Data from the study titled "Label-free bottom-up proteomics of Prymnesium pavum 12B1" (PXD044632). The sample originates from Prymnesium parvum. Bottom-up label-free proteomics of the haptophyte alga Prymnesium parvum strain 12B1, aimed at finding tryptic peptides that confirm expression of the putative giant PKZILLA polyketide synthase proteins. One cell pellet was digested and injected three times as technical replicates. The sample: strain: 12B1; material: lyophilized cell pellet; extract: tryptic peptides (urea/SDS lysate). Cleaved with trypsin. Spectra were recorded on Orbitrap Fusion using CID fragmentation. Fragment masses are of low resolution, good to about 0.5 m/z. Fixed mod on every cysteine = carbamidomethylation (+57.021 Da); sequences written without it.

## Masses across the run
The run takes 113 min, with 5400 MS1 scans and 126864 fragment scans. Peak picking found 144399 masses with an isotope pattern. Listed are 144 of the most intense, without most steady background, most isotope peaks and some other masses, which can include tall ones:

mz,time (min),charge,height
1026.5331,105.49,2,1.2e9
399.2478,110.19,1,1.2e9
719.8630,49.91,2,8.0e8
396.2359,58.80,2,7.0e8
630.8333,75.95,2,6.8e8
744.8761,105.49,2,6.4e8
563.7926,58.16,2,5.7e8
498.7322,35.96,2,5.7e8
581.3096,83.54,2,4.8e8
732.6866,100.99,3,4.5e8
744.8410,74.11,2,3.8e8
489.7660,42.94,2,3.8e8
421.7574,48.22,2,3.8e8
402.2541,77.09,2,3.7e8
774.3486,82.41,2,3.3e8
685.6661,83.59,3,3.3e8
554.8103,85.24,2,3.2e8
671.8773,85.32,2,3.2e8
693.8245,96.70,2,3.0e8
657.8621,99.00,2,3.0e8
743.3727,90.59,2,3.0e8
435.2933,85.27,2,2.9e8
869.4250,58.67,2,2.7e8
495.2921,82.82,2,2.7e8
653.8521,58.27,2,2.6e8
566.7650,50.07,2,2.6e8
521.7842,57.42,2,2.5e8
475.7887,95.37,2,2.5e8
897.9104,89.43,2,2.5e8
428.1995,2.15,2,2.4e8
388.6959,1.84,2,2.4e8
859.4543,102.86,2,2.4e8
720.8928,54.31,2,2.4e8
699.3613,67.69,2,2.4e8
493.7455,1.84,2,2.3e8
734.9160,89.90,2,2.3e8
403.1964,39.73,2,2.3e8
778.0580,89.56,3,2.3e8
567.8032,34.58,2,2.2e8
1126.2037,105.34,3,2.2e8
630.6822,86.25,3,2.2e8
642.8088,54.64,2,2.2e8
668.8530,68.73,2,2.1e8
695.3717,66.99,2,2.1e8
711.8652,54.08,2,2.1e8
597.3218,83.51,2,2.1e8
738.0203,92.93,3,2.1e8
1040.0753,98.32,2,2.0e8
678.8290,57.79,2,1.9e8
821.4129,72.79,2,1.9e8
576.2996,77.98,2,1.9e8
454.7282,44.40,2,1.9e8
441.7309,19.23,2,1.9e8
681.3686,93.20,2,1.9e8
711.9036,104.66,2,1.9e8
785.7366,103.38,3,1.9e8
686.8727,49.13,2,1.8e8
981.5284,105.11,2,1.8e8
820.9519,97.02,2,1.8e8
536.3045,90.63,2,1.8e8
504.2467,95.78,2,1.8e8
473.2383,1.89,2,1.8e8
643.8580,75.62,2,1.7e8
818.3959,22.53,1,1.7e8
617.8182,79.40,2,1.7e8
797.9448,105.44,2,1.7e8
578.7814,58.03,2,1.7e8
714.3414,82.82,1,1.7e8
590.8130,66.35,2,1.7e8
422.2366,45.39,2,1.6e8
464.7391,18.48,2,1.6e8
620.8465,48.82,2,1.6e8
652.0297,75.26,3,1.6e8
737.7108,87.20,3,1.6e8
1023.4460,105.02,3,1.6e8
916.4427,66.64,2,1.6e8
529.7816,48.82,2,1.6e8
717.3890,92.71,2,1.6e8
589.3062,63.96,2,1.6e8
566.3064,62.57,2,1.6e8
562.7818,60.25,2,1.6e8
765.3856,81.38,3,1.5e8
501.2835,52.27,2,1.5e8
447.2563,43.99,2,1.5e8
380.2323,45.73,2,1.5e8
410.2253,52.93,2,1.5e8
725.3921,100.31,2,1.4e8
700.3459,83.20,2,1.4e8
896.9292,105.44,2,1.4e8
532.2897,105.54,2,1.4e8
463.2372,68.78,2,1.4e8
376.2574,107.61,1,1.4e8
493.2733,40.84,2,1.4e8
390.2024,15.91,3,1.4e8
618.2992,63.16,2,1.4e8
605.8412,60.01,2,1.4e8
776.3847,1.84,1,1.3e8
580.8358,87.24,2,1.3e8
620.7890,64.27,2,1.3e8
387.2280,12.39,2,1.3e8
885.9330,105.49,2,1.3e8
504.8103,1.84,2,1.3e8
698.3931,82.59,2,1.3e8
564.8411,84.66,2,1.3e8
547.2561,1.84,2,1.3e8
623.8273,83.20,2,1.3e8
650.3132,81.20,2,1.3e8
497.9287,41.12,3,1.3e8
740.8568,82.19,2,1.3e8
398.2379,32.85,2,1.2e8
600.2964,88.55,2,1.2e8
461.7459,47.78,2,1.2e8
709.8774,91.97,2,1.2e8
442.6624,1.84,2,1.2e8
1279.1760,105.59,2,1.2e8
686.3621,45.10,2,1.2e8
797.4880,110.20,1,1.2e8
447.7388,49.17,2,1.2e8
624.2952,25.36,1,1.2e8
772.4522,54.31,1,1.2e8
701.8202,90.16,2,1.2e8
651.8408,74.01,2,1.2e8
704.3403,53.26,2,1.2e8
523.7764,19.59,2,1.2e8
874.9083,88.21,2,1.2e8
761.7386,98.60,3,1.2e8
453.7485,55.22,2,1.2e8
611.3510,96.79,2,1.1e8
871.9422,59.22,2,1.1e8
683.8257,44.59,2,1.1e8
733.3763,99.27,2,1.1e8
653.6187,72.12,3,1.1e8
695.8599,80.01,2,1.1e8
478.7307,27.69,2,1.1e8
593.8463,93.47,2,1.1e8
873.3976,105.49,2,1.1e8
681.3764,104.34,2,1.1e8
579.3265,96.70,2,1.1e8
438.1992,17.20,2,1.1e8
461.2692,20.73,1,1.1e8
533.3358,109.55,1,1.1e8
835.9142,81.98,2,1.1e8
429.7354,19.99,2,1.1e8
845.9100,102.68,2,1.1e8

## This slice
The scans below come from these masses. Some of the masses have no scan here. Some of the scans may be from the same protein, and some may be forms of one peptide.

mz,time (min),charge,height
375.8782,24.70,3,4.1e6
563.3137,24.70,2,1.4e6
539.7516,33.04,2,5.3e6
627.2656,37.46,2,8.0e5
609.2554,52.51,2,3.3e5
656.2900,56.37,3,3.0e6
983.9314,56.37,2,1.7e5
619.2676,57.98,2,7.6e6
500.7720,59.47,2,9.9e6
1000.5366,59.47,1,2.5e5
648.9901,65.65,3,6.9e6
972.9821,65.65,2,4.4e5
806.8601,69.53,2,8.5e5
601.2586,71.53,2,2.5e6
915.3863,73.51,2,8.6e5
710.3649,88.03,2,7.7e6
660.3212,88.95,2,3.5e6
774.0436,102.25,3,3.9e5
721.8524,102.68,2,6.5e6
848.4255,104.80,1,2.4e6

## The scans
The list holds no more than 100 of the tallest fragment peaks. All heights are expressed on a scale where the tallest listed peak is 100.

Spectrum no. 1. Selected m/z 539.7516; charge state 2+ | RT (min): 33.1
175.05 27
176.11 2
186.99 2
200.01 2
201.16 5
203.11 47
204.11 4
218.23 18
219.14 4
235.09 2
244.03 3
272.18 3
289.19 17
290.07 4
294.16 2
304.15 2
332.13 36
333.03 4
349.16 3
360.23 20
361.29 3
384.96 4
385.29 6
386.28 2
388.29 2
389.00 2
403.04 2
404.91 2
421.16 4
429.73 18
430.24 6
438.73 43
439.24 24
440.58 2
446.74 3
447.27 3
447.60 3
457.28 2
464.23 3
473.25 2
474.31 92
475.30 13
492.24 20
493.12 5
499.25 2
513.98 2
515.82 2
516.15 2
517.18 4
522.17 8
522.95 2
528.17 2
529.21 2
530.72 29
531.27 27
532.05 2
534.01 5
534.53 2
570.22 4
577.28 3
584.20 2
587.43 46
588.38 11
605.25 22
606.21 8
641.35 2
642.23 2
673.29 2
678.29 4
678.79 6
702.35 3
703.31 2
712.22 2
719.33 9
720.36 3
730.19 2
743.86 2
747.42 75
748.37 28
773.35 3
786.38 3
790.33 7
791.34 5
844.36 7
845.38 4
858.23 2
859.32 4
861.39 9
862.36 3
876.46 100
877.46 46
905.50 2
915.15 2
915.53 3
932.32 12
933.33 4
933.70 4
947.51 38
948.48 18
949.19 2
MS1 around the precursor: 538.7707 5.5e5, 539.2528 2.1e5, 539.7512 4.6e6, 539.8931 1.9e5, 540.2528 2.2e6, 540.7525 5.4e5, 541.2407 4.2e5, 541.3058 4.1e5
Candidates:
* MAECLNAAAK (almost certain)
Peaks accounted for:
- 175.05: a2
- 201.16: y2-17
- 203.11: b2
- 218.23: y2
- 272.18: y3-17
- 289.19: y3
- 304.15: a3
- 332.13: b3
- 360.23: y4
- 361.29: y4+i
- 429.73: y8-18^2
- 438.73: y8^2
- 457.28: y5-17
- 464.23: a4
- 474.31: y5
- 475.30: y5+i
- 492.24: b4
- 493.12: b4+i
- 530.72: prec-18^2
- 577.28: a5
- 587.43: y6
- 588.38: y6+i
- 605.25: b5
- 606.21: b5+i
- 702.35: b6-17
- 719.33: b6
- 720.36: b6+i
- 747.42: y7
- 748.37: y7+i
- 773.35: b7-17
- 790.33: b7
- 844.36: b8-17
- 845.38: b8-17+i
- 861.39: b8
- 862.36: b8+i
- 876.46: y8
- 877.46: y8+i
- 932.32: b9
- 933.33: b9+i
- 947.51: y9
- 948.48: y9+i

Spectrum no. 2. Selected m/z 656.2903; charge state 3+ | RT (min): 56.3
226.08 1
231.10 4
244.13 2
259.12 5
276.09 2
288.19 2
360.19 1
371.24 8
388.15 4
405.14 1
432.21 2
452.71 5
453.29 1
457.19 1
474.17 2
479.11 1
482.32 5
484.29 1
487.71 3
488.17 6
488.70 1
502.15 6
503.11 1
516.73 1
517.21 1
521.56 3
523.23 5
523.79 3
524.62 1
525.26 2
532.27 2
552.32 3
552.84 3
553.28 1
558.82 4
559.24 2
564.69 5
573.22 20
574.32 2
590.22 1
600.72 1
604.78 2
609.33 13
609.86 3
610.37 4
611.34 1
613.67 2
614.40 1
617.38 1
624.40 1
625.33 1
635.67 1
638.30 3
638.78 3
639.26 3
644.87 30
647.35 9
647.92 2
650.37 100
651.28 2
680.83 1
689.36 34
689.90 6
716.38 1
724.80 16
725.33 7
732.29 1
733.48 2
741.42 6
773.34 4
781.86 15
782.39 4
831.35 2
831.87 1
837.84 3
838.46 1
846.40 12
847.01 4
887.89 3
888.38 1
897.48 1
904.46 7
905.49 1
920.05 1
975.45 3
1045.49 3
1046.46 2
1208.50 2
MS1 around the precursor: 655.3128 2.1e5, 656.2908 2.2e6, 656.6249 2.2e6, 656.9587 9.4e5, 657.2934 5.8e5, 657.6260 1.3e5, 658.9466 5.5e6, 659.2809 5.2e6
Candidates:
* QFENACNQAYMQGHIR (almost certain)
Peaks accounted for:
- 259.12: b2-17
- 371.24: y6^2
- 388.15: b3-17
- 452.71: y7^2
- 482.32: y4
- 502.15: b4-17
- 503.11: b4-17+i
- 532.27: b9^2
- 552.32: y9^2
- 573.22: b5-17
- 574.32: b5-17+i
- 609.33: y10^2
- 650.37: prec-18^3
- 689.36: y11^2
- 724.80: y12^2
- 741.42: y6
- 781.86: y13^2
- 846.40: y14^2 or b7-18
- 904.46: y7
- 905.49: y7+i
- 1045.49: b9-18

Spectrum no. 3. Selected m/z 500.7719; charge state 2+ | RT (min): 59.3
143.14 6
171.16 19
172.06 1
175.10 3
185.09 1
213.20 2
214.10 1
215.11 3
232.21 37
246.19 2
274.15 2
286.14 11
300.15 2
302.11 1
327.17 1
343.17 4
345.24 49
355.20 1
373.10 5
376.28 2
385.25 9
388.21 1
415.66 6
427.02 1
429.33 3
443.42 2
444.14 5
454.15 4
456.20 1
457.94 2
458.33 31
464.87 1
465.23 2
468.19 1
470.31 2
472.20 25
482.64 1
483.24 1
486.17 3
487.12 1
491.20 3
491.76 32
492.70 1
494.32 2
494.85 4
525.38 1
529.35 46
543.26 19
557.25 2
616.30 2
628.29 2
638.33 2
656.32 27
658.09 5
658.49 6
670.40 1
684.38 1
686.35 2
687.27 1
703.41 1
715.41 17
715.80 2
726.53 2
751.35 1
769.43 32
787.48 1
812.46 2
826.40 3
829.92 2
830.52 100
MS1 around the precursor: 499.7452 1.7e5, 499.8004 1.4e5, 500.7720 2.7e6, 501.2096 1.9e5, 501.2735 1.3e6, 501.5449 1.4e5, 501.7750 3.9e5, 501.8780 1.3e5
Candidates:
* AVDGEAILGR (almost certain)
Peaks accounted for:
- 143.14: a2
- 171.16: b2
- 175.10: y1
- 215.11: y2-17
- 232.21: y2
- 286.14: b3
- 343.17: b4
- 345.24: y3
- 415.66: y8^2
- 454.15: b5-18
- 458.33: y4
- 465.23: y9^2
- 472.20: b5
- 491.76: prec-18^2
- 529.35: y5
- 543.26: b6
- 638.33: b7-18
- 656.32: b7
- 658.49: y6
- 715.41: y7
- 769.43: b8
- 826.40: b9
- 830.52: y8

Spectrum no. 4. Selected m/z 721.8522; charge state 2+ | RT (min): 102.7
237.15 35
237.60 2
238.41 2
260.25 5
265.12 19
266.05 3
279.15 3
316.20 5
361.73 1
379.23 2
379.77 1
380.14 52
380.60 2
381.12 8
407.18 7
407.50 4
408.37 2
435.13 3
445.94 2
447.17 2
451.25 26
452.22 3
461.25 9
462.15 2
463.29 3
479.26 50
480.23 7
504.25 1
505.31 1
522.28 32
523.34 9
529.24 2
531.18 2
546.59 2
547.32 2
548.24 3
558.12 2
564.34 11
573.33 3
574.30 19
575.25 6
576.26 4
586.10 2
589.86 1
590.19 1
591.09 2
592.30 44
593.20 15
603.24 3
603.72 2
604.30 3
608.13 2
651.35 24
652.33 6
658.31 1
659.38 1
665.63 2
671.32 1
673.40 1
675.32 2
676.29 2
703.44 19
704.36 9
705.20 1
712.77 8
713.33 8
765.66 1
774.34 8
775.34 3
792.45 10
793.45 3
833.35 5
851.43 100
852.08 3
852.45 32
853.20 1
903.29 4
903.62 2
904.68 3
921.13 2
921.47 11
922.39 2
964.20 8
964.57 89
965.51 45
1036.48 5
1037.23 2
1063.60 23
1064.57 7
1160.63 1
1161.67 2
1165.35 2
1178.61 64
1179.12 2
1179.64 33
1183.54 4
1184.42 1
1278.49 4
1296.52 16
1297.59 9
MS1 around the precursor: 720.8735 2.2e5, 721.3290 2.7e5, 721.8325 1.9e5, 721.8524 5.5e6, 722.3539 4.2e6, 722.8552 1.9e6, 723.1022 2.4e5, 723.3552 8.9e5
Candidates:
* TYDVIEAEDFLK (almost certain)
Peaks accounted for:
- 237.15: a2
- 260.25: y2
- 265.12: b2
- 380.14: b3
- 407.18: y3
- 451.25: a4
- 461.25: b4-18
- 462.15: b4-18+i
- 479.26: b4
- 480.23: b4+i
- 522.28: y4
- 523.34: y4+i
- 564.34: a5
- 574.30: b5-18
- 592.30: b5
- 593.20: b5+i
- 651.35: y5
- 652.33: y5+i
- 703.44: b6-18
- 774.34: b7-18
- 775.34: b7-18+i
- 792.45: b7
- 793.45: b7+i
- 833.35: y7-18
- 851.43: y7
- 921.47: b8
- 922.39: b8+i
- 964.57: y8
- 965.51: y8+i
- 1036.48: b9
- 1063.60: y9
- 1064.57: y9+i
- 1178.61: y10
- 1183.54: b10
- 1184.42: b10+i
- 1296.52: b11
- 1297.59: b11+i

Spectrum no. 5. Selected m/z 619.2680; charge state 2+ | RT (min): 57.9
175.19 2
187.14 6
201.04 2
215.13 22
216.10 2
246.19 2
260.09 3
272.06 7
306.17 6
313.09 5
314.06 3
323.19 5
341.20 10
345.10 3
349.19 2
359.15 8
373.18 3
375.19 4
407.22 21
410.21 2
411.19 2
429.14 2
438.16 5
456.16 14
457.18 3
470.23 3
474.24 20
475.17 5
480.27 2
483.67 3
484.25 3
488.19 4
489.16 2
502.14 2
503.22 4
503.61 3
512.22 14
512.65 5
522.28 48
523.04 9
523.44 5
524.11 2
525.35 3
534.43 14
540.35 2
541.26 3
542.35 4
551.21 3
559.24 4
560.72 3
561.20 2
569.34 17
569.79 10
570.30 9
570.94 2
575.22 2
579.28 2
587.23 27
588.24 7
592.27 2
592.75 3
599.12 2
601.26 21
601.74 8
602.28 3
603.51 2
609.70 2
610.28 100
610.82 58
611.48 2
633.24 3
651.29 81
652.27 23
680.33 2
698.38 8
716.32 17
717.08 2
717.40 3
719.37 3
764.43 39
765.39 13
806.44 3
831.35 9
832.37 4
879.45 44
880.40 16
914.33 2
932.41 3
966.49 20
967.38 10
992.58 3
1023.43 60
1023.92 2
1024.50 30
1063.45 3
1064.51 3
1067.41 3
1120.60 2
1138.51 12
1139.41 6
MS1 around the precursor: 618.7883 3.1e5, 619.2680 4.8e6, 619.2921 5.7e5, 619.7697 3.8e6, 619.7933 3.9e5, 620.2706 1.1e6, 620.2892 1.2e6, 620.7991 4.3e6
Candidates:
* VDGSDLEDTMR (almost certain)
Peaks accounted for:
- 175.19: y1
- 187.14: a2
- 215.13: b2
- 272.06: b3
- 306.17: y2
- 341.20: b4-18
- 359.15: b4
- 407.22: y3
- 456.16: b5-18
- 457.18: b5-18+i
- 474.24: b5
- 475.17: b5+i
- 512.22: y9^2
- 522.28: y4
- 569.34: b6-18
- 569.79: y10^2
- 587.23: b6
- 588.24: b6+i
- 610.28: prec-18^2
- 633.24: y5-18
- 651.29: y5
- 652.27: y5+i
- 698.38: b7-18
- 716.32: b7
- 764.43: y6
- 765.39: y6+i
- 831.35: b8
- 832.37: b8+i
- 879.45: y7
- 880.40: y7+i
- 914.33: b9-18
- 932.41: b9
- 966.49: y8
- 967.38: y8+i
- 1023.43: y9
- 1063.45: b10
- 1138.51: y10
- 1139.41: y10+i

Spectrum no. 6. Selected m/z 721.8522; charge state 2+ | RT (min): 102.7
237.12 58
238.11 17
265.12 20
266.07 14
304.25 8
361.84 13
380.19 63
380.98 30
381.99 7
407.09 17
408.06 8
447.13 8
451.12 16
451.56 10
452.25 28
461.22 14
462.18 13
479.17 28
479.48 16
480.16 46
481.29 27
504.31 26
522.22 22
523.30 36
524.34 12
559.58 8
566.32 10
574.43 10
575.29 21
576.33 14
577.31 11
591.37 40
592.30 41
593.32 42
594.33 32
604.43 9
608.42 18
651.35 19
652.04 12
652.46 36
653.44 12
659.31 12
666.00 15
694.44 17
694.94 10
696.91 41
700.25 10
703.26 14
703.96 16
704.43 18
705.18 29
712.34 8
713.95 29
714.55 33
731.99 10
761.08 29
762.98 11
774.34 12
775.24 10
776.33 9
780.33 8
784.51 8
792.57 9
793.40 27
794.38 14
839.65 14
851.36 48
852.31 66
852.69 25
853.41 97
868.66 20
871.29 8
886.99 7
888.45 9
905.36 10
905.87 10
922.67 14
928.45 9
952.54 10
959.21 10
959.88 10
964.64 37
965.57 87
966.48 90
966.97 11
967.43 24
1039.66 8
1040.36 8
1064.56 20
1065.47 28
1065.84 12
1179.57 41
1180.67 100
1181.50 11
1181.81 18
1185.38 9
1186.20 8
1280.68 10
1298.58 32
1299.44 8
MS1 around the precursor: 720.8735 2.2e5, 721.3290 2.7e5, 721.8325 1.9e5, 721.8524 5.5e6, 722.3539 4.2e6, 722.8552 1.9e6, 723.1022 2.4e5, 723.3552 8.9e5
The same precursor as scan 4 and at about the same time. Shared peaks include that scan's b4, b5, b7, y3, y4, y5, y7 and y8.
Candidates:
* TYDVIEAEDFLK (almost certain)
Peaks accounted for:
- 237.12: a2
- 265.12: b2
- 361.84: y6^2
- 380.19: b3
- 407.09: y3
- 461.22: b4-18
- 479.17: b4
- 504.31: y4-18
- 522.22: y4
- 574.43: b5-18
- 592.30: b5
- 651.35: y5
- 703.26: b6-18
- 774.34: b7-18
- 792.57: b7
- 851.36: y7
- 964.64: y8

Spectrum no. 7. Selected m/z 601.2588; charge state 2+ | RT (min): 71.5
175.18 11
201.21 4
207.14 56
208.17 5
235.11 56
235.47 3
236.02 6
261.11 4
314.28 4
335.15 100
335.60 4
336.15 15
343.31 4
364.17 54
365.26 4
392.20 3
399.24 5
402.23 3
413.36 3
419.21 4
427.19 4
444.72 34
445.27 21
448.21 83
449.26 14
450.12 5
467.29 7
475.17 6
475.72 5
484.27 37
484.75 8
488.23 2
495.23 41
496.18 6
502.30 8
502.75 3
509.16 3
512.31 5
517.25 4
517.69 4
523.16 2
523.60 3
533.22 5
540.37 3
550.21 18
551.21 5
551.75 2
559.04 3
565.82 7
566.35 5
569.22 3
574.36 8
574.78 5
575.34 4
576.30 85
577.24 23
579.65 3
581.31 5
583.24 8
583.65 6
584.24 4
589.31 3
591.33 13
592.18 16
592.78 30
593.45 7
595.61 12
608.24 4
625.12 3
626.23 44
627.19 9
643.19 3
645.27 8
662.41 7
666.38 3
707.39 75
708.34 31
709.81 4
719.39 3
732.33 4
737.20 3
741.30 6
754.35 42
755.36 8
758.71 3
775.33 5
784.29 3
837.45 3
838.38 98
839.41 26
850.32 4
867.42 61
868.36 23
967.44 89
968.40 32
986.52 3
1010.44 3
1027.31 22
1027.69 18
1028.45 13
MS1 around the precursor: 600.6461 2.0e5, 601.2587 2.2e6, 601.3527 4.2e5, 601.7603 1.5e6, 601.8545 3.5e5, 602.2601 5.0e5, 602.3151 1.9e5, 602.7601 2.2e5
Candidates:
* AYEMMQLCR (almost certain)
Peaks accounted for:
- 175.18: y1
- 207.14: a2
- 235.11: b2
- 335.15: y2
- 364.17: b3
- 365.26: b3+i
- 448.21: y3
- 449.26: y3+i
- 484.27: y7^2
- 495.23: b4
- 496.18: b4+i
- 576.30: y4
- 577.24: y4+i
- 592.18: prec-18^2
- 608.24: b5-18
- 626.23: b5
- 627.19: b5+i
- 707.39: y5
- 708.34: y5+i
- 737.20: b6-17
- 754.35: b6
- 755.36: b6+i
- 838.38: y6
- 839.41: y6+i
- 850.32: b7-17
- 867.42: b7
- 868.36: b7+i
- 967.44: y7
- 968.40: y7+i
- 1010.44: b8-17
- 1027.31: b8

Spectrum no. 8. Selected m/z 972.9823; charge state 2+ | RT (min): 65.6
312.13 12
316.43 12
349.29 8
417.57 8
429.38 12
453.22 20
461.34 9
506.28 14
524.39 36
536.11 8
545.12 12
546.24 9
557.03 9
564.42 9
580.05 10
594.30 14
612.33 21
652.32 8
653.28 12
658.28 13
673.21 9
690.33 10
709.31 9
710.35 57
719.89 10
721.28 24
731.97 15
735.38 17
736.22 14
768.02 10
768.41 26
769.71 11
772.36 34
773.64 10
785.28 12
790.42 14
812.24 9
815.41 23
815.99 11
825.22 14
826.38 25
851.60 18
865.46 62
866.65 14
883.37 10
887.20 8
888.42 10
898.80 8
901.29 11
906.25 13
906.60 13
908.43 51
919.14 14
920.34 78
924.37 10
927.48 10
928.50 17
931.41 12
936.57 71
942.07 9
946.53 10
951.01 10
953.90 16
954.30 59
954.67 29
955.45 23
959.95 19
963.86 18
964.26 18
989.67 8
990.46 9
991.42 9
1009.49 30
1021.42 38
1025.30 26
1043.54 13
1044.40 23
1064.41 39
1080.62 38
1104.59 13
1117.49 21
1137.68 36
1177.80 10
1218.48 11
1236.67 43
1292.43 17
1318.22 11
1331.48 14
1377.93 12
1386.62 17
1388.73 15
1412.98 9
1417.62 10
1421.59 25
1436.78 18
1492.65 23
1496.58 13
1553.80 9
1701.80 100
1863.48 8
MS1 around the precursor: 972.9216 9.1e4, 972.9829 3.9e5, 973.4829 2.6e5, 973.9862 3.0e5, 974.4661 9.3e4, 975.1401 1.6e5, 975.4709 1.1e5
Candidates:
* TTIHAEDLQAGSSYNIPK (almost certain)
Peaks accounted for:
- 316.43: b3
- 453.22: b4
- 506.28: b5-18
- 524.39: b5
- 653.28: b6
- 721.28: y6
- 768.41: b7
- 790.42: y7-18
- 815.41: y15^2
- 865.46: y8
- 866.65: y8+i
- 936.57: y9
- 963.86: prec-18^2
- 991.42: b9-18
- 1009.49: b9
- 1064.41: y10
- 1080.62: b10
- 1137.68: b11
- 1177.80: y11
- 1421.59: y13
- 1492.65: y14
- 1701.80: b16

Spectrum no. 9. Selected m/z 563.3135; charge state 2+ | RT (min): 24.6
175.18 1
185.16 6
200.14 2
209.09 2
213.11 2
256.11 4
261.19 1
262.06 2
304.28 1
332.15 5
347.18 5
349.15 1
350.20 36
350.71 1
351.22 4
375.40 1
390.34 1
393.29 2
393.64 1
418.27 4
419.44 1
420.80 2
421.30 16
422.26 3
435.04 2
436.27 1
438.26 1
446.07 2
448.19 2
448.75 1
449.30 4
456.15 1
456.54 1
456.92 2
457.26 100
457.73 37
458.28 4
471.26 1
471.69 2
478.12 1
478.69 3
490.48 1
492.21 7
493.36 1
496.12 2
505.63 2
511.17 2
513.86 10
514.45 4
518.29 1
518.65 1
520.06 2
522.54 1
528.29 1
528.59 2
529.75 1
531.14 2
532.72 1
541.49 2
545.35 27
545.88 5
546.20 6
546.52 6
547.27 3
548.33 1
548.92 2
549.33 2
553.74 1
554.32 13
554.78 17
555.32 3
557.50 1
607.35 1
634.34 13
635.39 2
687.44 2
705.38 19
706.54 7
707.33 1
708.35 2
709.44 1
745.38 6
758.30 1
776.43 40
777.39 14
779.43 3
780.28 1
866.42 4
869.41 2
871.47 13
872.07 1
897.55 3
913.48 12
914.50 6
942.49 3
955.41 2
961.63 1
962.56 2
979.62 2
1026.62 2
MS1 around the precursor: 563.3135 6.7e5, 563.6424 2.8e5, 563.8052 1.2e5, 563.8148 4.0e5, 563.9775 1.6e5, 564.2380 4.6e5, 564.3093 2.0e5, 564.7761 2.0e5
Candidates:
* VLHAASEASIK (almost certain)
Peaks accounted for:
- 185.16: a2
- 332.15: b3-18
- 347.18: y3
- 350.20: b3
- 418.27: y4
- 419.44: y4+i
- 421.30: b4
- 422.26: b4+i
- 457.26: y9^2
- 492.21: b5
- 493.36: b5+i
- 513.86: y10^2
- 554.32: prec-18^2
- 634.34: y6
- 635.39: y6+i
- 687.44: y7-18
- 705.38: y7
- 706.54: y7+i
- 708.35: b7
- 709.44: b7+i
- 776.43: y8
- 777.39: y8+i
- 779.43: b8
- 780.28: b8+i
- 866.42: b9
- 913.48: y9
- 914.50: y9+i

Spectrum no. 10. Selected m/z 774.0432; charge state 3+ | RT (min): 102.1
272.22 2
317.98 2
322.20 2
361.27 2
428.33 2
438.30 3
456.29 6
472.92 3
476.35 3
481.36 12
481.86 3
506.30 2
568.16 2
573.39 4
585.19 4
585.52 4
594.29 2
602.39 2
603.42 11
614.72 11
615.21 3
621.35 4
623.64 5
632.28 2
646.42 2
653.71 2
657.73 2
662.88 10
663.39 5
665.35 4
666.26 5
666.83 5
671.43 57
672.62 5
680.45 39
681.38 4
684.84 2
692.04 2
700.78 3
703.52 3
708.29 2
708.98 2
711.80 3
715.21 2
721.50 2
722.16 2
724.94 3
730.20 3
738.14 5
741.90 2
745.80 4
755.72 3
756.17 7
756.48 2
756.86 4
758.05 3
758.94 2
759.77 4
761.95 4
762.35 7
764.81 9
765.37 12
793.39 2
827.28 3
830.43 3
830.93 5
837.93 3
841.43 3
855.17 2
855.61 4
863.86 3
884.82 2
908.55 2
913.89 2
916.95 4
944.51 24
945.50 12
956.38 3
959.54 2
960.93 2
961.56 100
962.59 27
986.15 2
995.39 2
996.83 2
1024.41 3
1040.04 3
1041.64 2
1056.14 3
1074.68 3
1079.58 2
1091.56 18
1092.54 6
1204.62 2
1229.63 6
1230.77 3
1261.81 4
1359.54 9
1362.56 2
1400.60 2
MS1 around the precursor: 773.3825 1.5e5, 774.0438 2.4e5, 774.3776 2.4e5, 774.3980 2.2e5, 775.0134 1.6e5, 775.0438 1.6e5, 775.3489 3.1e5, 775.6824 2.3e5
Candidates:
* GFM(+15.99)HLDNGQETIPAFVADTIK (highly likely)
Peaks accounted for:
- 361.27: y3
- 476.35: y4
- 481.36: y9^2
- 614.72: b11-18^2
- 646.42: y6
- 671.43: b12-18^2
- 680.45: b12^2
- 764.81: b14^2
- 837.93: b15^2
- 944.51: y9-17
- 945.50: y9-17+i
- 961.56: y9
- 962.59: y9+i
- 1074.68: y10
- 1359.54: b12

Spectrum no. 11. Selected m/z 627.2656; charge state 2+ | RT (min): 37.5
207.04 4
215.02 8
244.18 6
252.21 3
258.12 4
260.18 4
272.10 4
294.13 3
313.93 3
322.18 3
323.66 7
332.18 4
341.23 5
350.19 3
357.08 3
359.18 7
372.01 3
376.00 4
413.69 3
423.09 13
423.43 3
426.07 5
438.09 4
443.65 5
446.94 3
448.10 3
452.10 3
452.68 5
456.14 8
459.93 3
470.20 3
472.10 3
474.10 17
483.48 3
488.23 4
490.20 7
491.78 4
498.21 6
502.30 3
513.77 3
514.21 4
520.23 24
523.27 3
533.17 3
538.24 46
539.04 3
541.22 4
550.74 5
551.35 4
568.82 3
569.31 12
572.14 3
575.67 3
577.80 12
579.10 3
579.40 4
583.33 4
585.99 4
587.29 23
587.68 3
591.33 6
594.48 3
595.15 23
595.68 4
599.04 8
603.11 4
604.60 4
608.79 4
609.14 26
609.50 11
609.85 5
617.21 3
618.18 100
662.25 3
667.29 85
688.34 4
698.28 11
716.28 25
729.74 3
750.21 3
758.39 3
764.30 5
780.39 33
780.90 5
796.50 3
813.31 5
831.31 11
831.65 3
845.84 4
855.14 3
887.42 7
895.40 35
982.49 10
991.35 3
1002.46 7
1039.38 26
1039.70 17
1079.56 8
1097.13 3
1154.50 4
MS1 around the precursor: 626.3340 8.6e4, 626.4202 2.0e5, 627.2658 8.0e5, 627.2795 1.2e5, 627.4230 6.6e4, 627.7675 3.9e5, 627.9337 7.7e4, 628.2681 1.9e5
Relative to scan 5, this peptide measures about 16.00 Da heavier. Recurring here: scan 5's b2, b3, b4, b5, b6, b7 and b8. Shifted by that mass: scan 5's y2 to 322.18, y3 to 423.09, y4 to 538.24, y5 to 667.29, y6 to 780.39.
Candidates:
* VDGSDLEDTM(+15.99)R (almost certain)
Peaks accounted for:
- 215.02: b2
- 244.18: a3
- 272.10: b3
- 322.18: y2
- 341.23: b4-18
- 359.18: b4
- 423.09: y3
- 456.14: b5-18
- 474.10: b5
- 520.23: y4-18 or y9^2
- 538.24: y4
- 569.31: b6-18
- 577.80: y10^2
- 587.29: b6
- 618.18: prec-18^2
- 667.29: y5
- 698.28: b7-18
- 716.28: b7
- 780.39: y6
- 813.31: b8-18
- 831.31: b8
- 895.40: y7
- 982.49: y8
- 1039.38: y9
- 1154.50: y10

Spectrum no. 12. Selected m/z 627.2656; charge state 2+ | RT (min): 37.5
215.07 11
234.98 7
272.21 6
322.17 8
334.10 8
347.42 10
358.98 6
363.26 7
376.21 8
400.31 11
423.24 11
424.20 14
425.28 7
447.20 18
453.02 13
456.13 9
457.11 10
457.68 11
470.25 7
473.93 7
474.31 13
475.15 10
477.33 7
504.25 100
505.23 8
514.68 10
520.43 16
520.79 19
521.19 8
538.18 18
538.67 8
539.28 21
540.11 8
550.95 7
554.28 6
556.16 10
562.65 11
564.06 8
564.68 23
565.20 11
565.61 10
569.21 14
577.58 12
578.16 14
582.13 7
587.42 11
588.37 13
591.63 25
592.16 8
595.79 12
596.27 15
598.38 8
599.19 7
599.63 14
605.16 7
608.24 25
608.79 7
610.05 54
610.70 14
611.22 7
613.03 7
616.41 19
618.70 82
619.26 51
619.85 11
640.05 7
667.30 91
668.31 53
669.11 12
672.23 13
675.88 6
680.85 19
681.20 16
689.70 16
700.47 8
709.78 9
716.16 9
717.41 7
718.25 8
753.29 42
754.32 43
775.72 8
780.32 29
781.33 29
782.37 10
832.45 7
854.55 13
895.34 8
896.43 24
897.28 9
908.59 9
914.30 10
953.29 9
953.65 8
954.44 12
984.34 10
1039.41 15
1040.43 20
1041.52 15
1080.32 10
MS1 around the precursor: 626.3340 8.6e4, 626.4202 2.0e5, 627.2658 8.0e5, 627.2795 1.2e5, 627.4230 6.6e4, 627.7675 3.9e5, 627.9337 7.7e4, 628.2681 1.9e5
Same precursor as scan 11 and at about the same time. Shared peaks include scan 11's b7, y2, y3, y4, y5, y6, y7 and y9.
Candidates:
* VDGSDLEDTM(+15.99)R (almost certain)
Peaks accounted for:
- 215.07: b2
- 272.21: b3
- 322.17: y2
- 334.10: y5^2
- 423.24: y3
- 456.13: b5-18
- 474.31: b5
- 538.18: y4
- 569.21: b6-18
- 587.42: b6
- 618.70: prec-18^2
- 667.30: y5
- 716.16: b7
- 780.32: y6
- 895.34: y7
- 914.30: b9-18
- 1039.41: y9

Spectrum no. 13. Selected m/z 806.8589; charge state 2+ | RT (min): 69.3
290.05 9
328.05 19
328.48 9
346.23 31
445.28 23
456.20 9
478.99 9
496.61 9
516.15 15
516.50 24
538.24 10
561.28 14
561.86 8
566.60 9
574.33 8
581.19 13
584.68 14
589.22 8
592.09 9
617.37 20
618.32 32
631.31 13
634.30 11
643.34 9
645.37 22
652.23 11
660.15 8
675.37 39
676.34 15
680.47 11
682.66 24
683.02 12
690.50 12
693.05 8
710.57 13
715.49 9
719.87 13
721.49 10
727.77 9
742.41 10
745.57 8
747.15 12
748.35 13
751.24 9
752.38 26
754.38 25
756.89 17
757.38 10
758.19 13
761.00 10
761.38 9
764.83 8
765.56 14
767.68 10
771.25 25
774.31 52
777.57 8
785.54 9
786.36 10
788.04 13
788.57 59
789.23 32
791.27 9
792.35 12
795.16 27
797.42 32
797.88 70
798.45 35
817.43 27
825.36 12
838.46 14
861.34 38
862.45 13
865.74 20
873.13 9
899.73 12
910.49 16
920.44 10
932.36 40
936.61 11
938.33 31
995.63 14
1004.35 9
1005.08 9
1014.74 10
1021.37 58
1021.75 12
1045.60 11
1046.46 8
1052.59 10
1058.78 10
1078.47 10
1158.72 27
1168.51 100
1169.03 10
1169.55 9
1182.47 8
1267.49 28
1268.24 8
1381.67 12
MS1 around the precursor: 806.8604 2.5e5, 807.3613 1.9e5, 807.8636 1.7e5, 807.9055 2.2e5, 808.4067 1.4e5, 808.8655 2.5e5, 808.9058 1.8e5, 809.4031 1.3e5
Candidates:
* MTIVFCGEGGSQNGR (almost certain)
Peaks accounted for:
- 346.23: y3 or b3
- 445.28: b4
- 561.28: y5
- 574.33: b5-18
- 618.32: y6
- 675.37: y7
- 676.34: y7+i
- 752.38: b6
- 786.36: y8-18
- 797.88: prec-18^2
- 861.34: y9
- 862.45: y9+i
- 920.44: b8-18
- 938.33: b8
- 1021.37: y10
- 1168.51: y11
- 1267.49: y12 or b12
- 1381.67: b13

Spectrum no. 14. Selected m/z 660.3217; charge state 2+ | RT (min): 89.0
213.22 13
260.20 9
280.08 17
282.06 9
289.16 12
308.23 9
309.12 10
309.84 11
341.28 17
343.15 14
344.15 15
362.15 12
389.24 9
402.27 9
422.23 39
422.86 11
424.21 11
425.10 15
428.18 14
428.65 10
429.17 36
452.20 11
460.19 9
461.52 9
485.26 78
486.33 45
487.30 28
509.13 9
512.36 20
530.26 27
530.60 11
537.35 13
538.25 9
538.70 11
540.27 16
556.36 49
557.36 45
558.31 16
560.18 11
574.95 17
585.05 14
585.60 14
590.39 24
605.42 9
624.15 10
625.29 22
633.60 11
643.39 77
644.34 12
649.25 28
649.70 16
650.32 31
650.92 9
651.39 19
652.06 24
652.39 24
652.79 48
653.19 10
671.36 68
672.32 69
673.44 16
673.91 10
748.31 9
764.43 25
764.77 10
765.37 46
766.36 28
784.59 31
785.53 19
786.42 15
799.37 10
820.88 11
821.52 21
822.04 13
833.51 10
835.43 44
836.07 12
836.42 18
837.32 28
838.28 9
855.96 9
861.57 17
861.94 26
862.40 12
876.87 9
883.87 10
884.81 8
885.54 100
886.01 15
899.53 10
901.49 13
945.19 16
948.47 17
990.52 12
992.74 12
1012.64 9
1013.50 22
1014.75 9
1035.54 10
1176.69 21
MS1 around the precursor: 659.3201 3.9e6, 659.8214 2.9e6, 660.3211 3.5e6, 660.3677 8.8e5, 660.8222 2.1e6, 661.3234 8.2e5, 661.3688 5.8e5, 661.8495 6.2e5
Candidates:
* CFDLLDAPVNR (almost certain)
Peaks accounted for:
- 280.08: a2
- 289.16: y2
- 308.23: b2
- 485.26: y4
- 556.36: y5
- 649.25: b5
- 671.36: y6
- 764.43: b6
- 784.59: y7
- 785.53: y7+i
- 835.43: b7
- 1012.64: y9
- 1013.50: b9-18

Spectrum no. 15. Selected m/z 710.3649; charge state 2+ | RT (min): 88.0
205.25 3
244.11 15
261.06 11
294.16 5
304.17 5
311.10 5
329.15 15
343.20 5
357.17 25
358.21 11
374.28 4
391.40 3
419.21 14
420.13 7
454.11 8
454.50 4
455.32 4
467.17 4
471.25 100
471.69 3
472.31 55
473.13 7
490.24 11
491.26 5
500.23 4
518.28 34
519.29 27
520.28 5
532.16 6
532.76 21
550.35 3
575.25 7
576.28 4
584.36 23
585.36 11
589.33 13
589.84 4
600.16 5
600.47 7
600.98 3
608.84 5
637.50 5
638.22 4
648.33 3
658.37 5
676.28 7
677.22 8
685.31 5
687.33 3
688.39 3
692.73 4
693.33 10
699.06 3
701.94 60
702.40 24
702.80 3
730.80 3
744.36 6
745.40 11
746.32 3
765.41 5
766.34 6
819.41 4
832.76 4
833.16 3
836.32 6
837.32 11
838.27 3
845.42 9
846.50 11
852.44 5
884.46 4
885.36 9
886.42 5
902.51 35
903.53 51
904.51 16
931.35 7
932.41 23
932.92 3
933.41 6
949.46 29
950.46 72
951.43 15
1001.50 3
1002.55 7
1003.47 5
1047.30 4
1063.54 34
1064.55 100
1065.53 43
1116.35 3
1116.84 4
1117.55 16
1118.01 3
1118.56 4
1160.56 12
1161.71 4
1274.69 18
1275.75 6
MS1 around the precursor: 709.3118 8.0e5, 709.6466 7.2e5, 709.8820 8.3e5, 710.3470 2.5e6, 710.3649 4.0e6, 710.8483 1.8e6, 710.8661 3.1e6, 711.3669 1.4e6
Candidates:
* GFVDVGTCLPLNK (almost certain)
Peaks accounted for:
- 205.25: b2
- 244.11: y2-17
- 261.06: y2
- 304.17: b3
- 357.17: y3-17
- 374.28: y3
- 419.21: b4
- 471.25: y4
- 490.24: a5
- 500.23: b5-18
- 518.28: b5
- 575.25: b6
- 584.36: y5
- 585.36: y5+i
- 648.33: a7
- 658.37: b7-18
- 676.28: b7
- 744.36: y6
- 836.32: b8
- 845.42: y7
- 884.46: y8-18
- 902.51: y8
- 949.46: b9
- 1001.50: y9

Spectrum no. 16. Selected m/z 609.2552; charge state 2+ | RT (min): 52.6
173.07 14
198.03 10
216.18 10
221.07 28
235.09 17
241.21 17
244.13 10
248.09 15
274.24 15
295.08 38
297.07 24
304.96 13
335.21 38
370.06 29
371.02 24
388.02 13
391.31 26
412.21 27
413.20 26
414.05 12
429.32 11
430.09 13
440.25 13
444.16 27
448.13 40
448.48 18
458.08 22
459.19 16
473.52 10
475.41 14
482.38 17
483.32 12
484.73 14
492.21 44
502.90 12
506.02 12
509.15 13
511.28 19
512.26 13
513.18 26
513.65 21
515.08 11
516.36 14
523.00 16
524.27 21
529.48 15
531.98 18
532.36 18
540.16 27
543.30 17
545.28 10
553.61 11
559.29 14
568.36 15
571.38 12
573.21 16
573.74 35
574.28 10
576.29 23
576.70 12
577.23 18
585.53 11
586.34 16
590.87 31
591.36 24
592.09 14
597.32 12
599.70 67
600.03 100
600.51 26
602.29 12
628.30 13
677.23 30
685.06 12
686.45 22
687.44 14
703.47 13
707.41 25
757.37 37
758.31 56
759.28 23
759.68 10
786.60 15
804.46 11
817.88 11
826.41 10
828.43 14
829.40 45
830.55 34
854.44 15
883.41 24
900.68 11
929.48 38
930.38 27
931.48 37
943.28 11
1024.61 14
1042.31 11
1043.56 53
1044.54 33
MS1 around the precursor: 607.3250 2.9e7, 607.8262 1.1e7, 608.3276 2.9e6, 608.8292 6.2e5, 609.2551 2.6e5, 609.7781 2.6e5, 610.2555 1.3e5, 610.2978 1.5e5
Against scan 7, this peptide measures about 15.99 Da heavier. Recurring here: scan 7's b2, y2, y3, y4 and y5. Shifted by that mass, divided by the ion's charge: that scan's b4 to 511.28, b7 to 883.41, b8 to 1043.56, y6 to 854.44, y7^2 to 492.21.
Candidates:
* AYEM(+15.99)MQLCR (almost certain)
Peaks accounted for:
- 235.09: b2
- 335.21: y2
- 448.13: y3
- 492.21: y7^2
- 511.28: b4
- 573.74: y8^2
- 576.29: y4
- 600.03: prec-18^2
- 707.41: y5
- 854.44: y6
- 883.41: b7
- 1043.56: b8
- 1044.54: b8+i

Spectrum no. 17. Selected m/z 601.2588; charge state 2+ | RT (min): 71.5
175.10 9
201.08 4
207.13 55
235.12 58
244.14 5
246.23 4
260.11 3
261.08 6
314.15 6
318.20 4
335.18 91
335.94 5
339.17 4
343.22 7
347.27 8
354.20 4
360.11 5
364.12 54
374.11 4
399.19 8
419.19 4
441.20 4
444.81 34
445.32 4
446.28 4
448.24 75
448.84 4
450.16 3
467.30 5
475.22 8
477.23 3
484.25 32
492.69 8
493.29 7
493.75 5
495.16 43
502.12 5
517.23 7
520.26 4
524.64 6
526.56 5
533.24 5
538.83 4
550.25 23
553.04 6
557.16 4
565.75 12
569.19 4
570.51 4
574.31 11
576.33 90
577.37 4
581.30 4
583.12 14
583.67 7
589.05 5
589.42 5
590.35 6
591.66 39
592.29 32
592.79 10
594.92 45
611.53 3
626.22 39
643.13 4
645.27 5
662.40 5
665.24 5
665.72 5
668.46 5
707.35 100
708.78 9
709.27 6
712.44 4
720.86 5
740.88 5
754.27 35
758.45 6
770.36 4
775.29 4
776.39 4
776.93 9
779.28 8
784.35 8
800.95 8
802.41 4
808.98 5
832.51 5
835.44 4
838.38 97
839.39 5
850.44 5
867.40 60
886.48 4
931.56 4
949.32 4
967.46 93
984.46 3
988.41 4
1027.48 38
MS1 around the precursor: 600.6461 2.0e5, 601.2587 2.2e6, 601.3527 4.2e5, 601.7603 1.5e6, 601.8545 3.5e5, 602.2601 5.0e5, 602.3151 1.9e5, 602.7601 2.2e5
Same precursor as scan 7 and at about the same time. Shared peaks include scan 7's y1, y2, y3, y4, y5, y6, y7 and y7^2.
Candidates:
* AYEMMQLCR (almost certain)
Peaks accounted for:
- 175.10: y1
- 207.13: a2
- 235.12: b2
- 335.18: y2
- 364.12: b3
- 448.24: y3
- 477.23: b4-18
- 484.25: y7^2
- 495.16: b4
- 565.75: y8^2
- 576.33: y4
- 577.37: y4+i
- 592.29: prec-18^2
- 626.22: b5
- 707.35: y5
- 754.27: b6
- 838.38: y6
- 850.44: b7-17
- 867.40: b7
- 967.46: y7
- 1027.48: b8

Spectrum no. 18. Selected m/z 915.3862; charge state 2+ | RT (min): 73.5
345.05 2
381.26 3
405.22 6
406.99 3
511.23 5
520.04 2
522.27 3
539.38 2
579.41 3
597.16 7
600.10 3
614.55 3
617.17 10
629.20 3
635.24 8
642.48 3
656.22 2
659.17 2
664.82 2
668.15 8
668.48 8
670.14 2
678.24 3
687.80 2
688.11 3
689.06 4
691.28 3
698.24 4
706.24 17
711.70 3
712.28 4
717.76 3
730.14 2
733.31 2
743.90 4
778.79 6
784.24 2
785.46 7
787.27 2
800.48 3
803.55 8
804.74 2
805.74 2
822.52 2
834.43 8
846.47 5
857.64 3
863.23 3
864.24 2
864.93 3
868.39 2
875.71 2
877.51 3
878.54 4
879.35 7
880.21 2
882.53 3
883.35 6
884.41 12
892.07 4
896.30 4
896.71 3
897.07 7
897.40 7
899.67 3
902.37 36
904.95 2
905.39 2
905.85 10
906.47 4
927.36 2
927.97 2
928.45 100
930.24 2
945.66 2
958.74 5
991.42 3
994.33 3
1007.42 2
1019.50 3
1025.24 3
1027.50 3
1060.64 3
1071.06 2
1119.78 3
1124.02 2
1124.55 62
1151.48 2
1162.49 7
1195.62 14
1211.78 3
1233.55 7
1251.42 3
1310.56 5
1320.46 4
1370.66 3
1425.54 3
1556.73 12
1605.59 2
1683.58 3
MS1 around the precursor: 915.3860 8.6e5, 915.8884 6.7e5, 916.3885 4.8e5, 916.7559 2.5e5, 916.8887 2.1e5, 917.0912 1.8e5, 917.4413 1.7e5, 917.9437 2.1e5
Candidates:
* LCMDDAPVPYASSM(+15.99)EK (almost certain)
Peaks accounted for:
- 617.17: b5-18
- 635.24: b5
- 668.15: y6
- 678.24: a6
- 706.24: b6
- 884.41: b8-18
- 902.37: b8
- 928.45: y8
- 1027.50: y9
- 1124.55: y10
- 1162.49: b10
- 1195.62: y11
- 1233.55: b11
- 1310.56: y12
- 1556.73: y14

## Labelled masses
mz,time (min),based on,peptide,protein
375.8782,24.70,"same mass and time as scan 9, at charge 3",VLHAASEASIK,Transketolase-like pyrimidine-binding domain-containing protein (A0AB34ISY3)
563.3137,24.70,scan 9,VLHAASEASIK,Transketolase-like pyrimidine-binding domain-containing protein (A0AB34ISY3)
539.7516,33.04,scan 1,MAECLNAAAK,Transketolase-like pyrimidine-binding domain-containing protein (A0AB34ISY3)
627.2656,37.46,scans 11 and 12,VDGSDLEDTM(+15.99)R,Transketolase-like pyrimidine-binding domain-containing protein (A0AB34ISY3)
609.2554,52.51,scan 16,AYEM(+15.99)MQLCR,Transketolase-like pyrimidine-binding domain-containing protein (A0AB34ISY3)
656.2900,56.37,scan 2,QFENACNQAYMQGHIR,Transketolase-like pyrimidine-binding domain-containing protein (A0AB34ISY3)
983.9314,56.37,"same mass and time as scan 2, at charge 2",QFENACNQAYMQGHIR,Transketolase-like pyrimidine-binding domain-containing protein (A0AB34ISY3)
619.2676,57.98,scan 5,VDGSDLEDTMR,Transketolase-like pyrimidine-binding domain-containing protein (A0AB34ISY3)
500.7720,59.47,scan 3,AVDGEAILGR,Transketolase-like pyrimidine-binding domain-containing protein (A0AB34ISY3)
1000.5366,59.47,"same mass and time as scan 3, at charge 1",AVDGEAILGR,Transketolase-like pyrimidine-binding domain-containing protein (A0AB34ISY3)
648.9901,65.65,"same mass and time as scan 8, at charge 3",TTIHAEDLQAGSSYNIPK,Transketolase-like pyrimidine-binding domain-containing protein (A0AB34ISY3)
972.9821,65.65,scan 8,TTIHAEDLQAGSSYNIPK,Transketolase-like pyrimidine-binding domain-containing protein (A0AB34ISY3)
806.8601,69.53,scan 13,MTIVFCGEGGSQNGR,Transketolase-like pyrimidine-binding domain-containing protein (A0AB34ISY3)
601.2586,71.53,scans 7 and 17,AYEMMQLCR,Transketolase-like pyrimidine-binding domain-containing protein (A0AB34ISY3)
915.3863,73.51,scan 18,LCMDDAPVPYASSM(+15.99)EK,Transketolase-like pyrimidine-binding domain-containing protein (A0AB34ISY3)
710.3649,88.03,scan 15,GFVDVGTCLPLNK,Transketolase-like pyrimidine-binding domain-containing protein (A0AB34ISY3)
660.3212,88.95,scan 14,CFDLLDAPVNR,Transketolase-like pyrimidine-binding domain-containing protein (A0AB34ISY3)
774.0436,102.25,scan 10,GFM(+15.99)HLDNGQETIPAFVADTIK,Transketolase-like pyrimidine-binding domain-containing protein (A0AB34ISY3)
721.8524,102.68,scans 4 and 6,TYDVIEAEDFLK,Transketolase-like pyrimidine-binding domain-containing protein (A0AB34ISY3)
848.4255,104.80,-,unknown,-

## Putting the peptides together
- Scans 1, 2, 3, 4, 5, 6, 7, 8, 9, 10, 11, 12, 13, 14, 15, 16, 17 and 18: 13 peptides of Transketolase-like pyrimidine-binding domain-containing protein (AB1Y20_007829, A0AB34ISY3). These scans cover residues 91-148, 238-262, 305-315, 432-441, 488-505, 646-658, 661-671 and 752-778 of its 799 residues.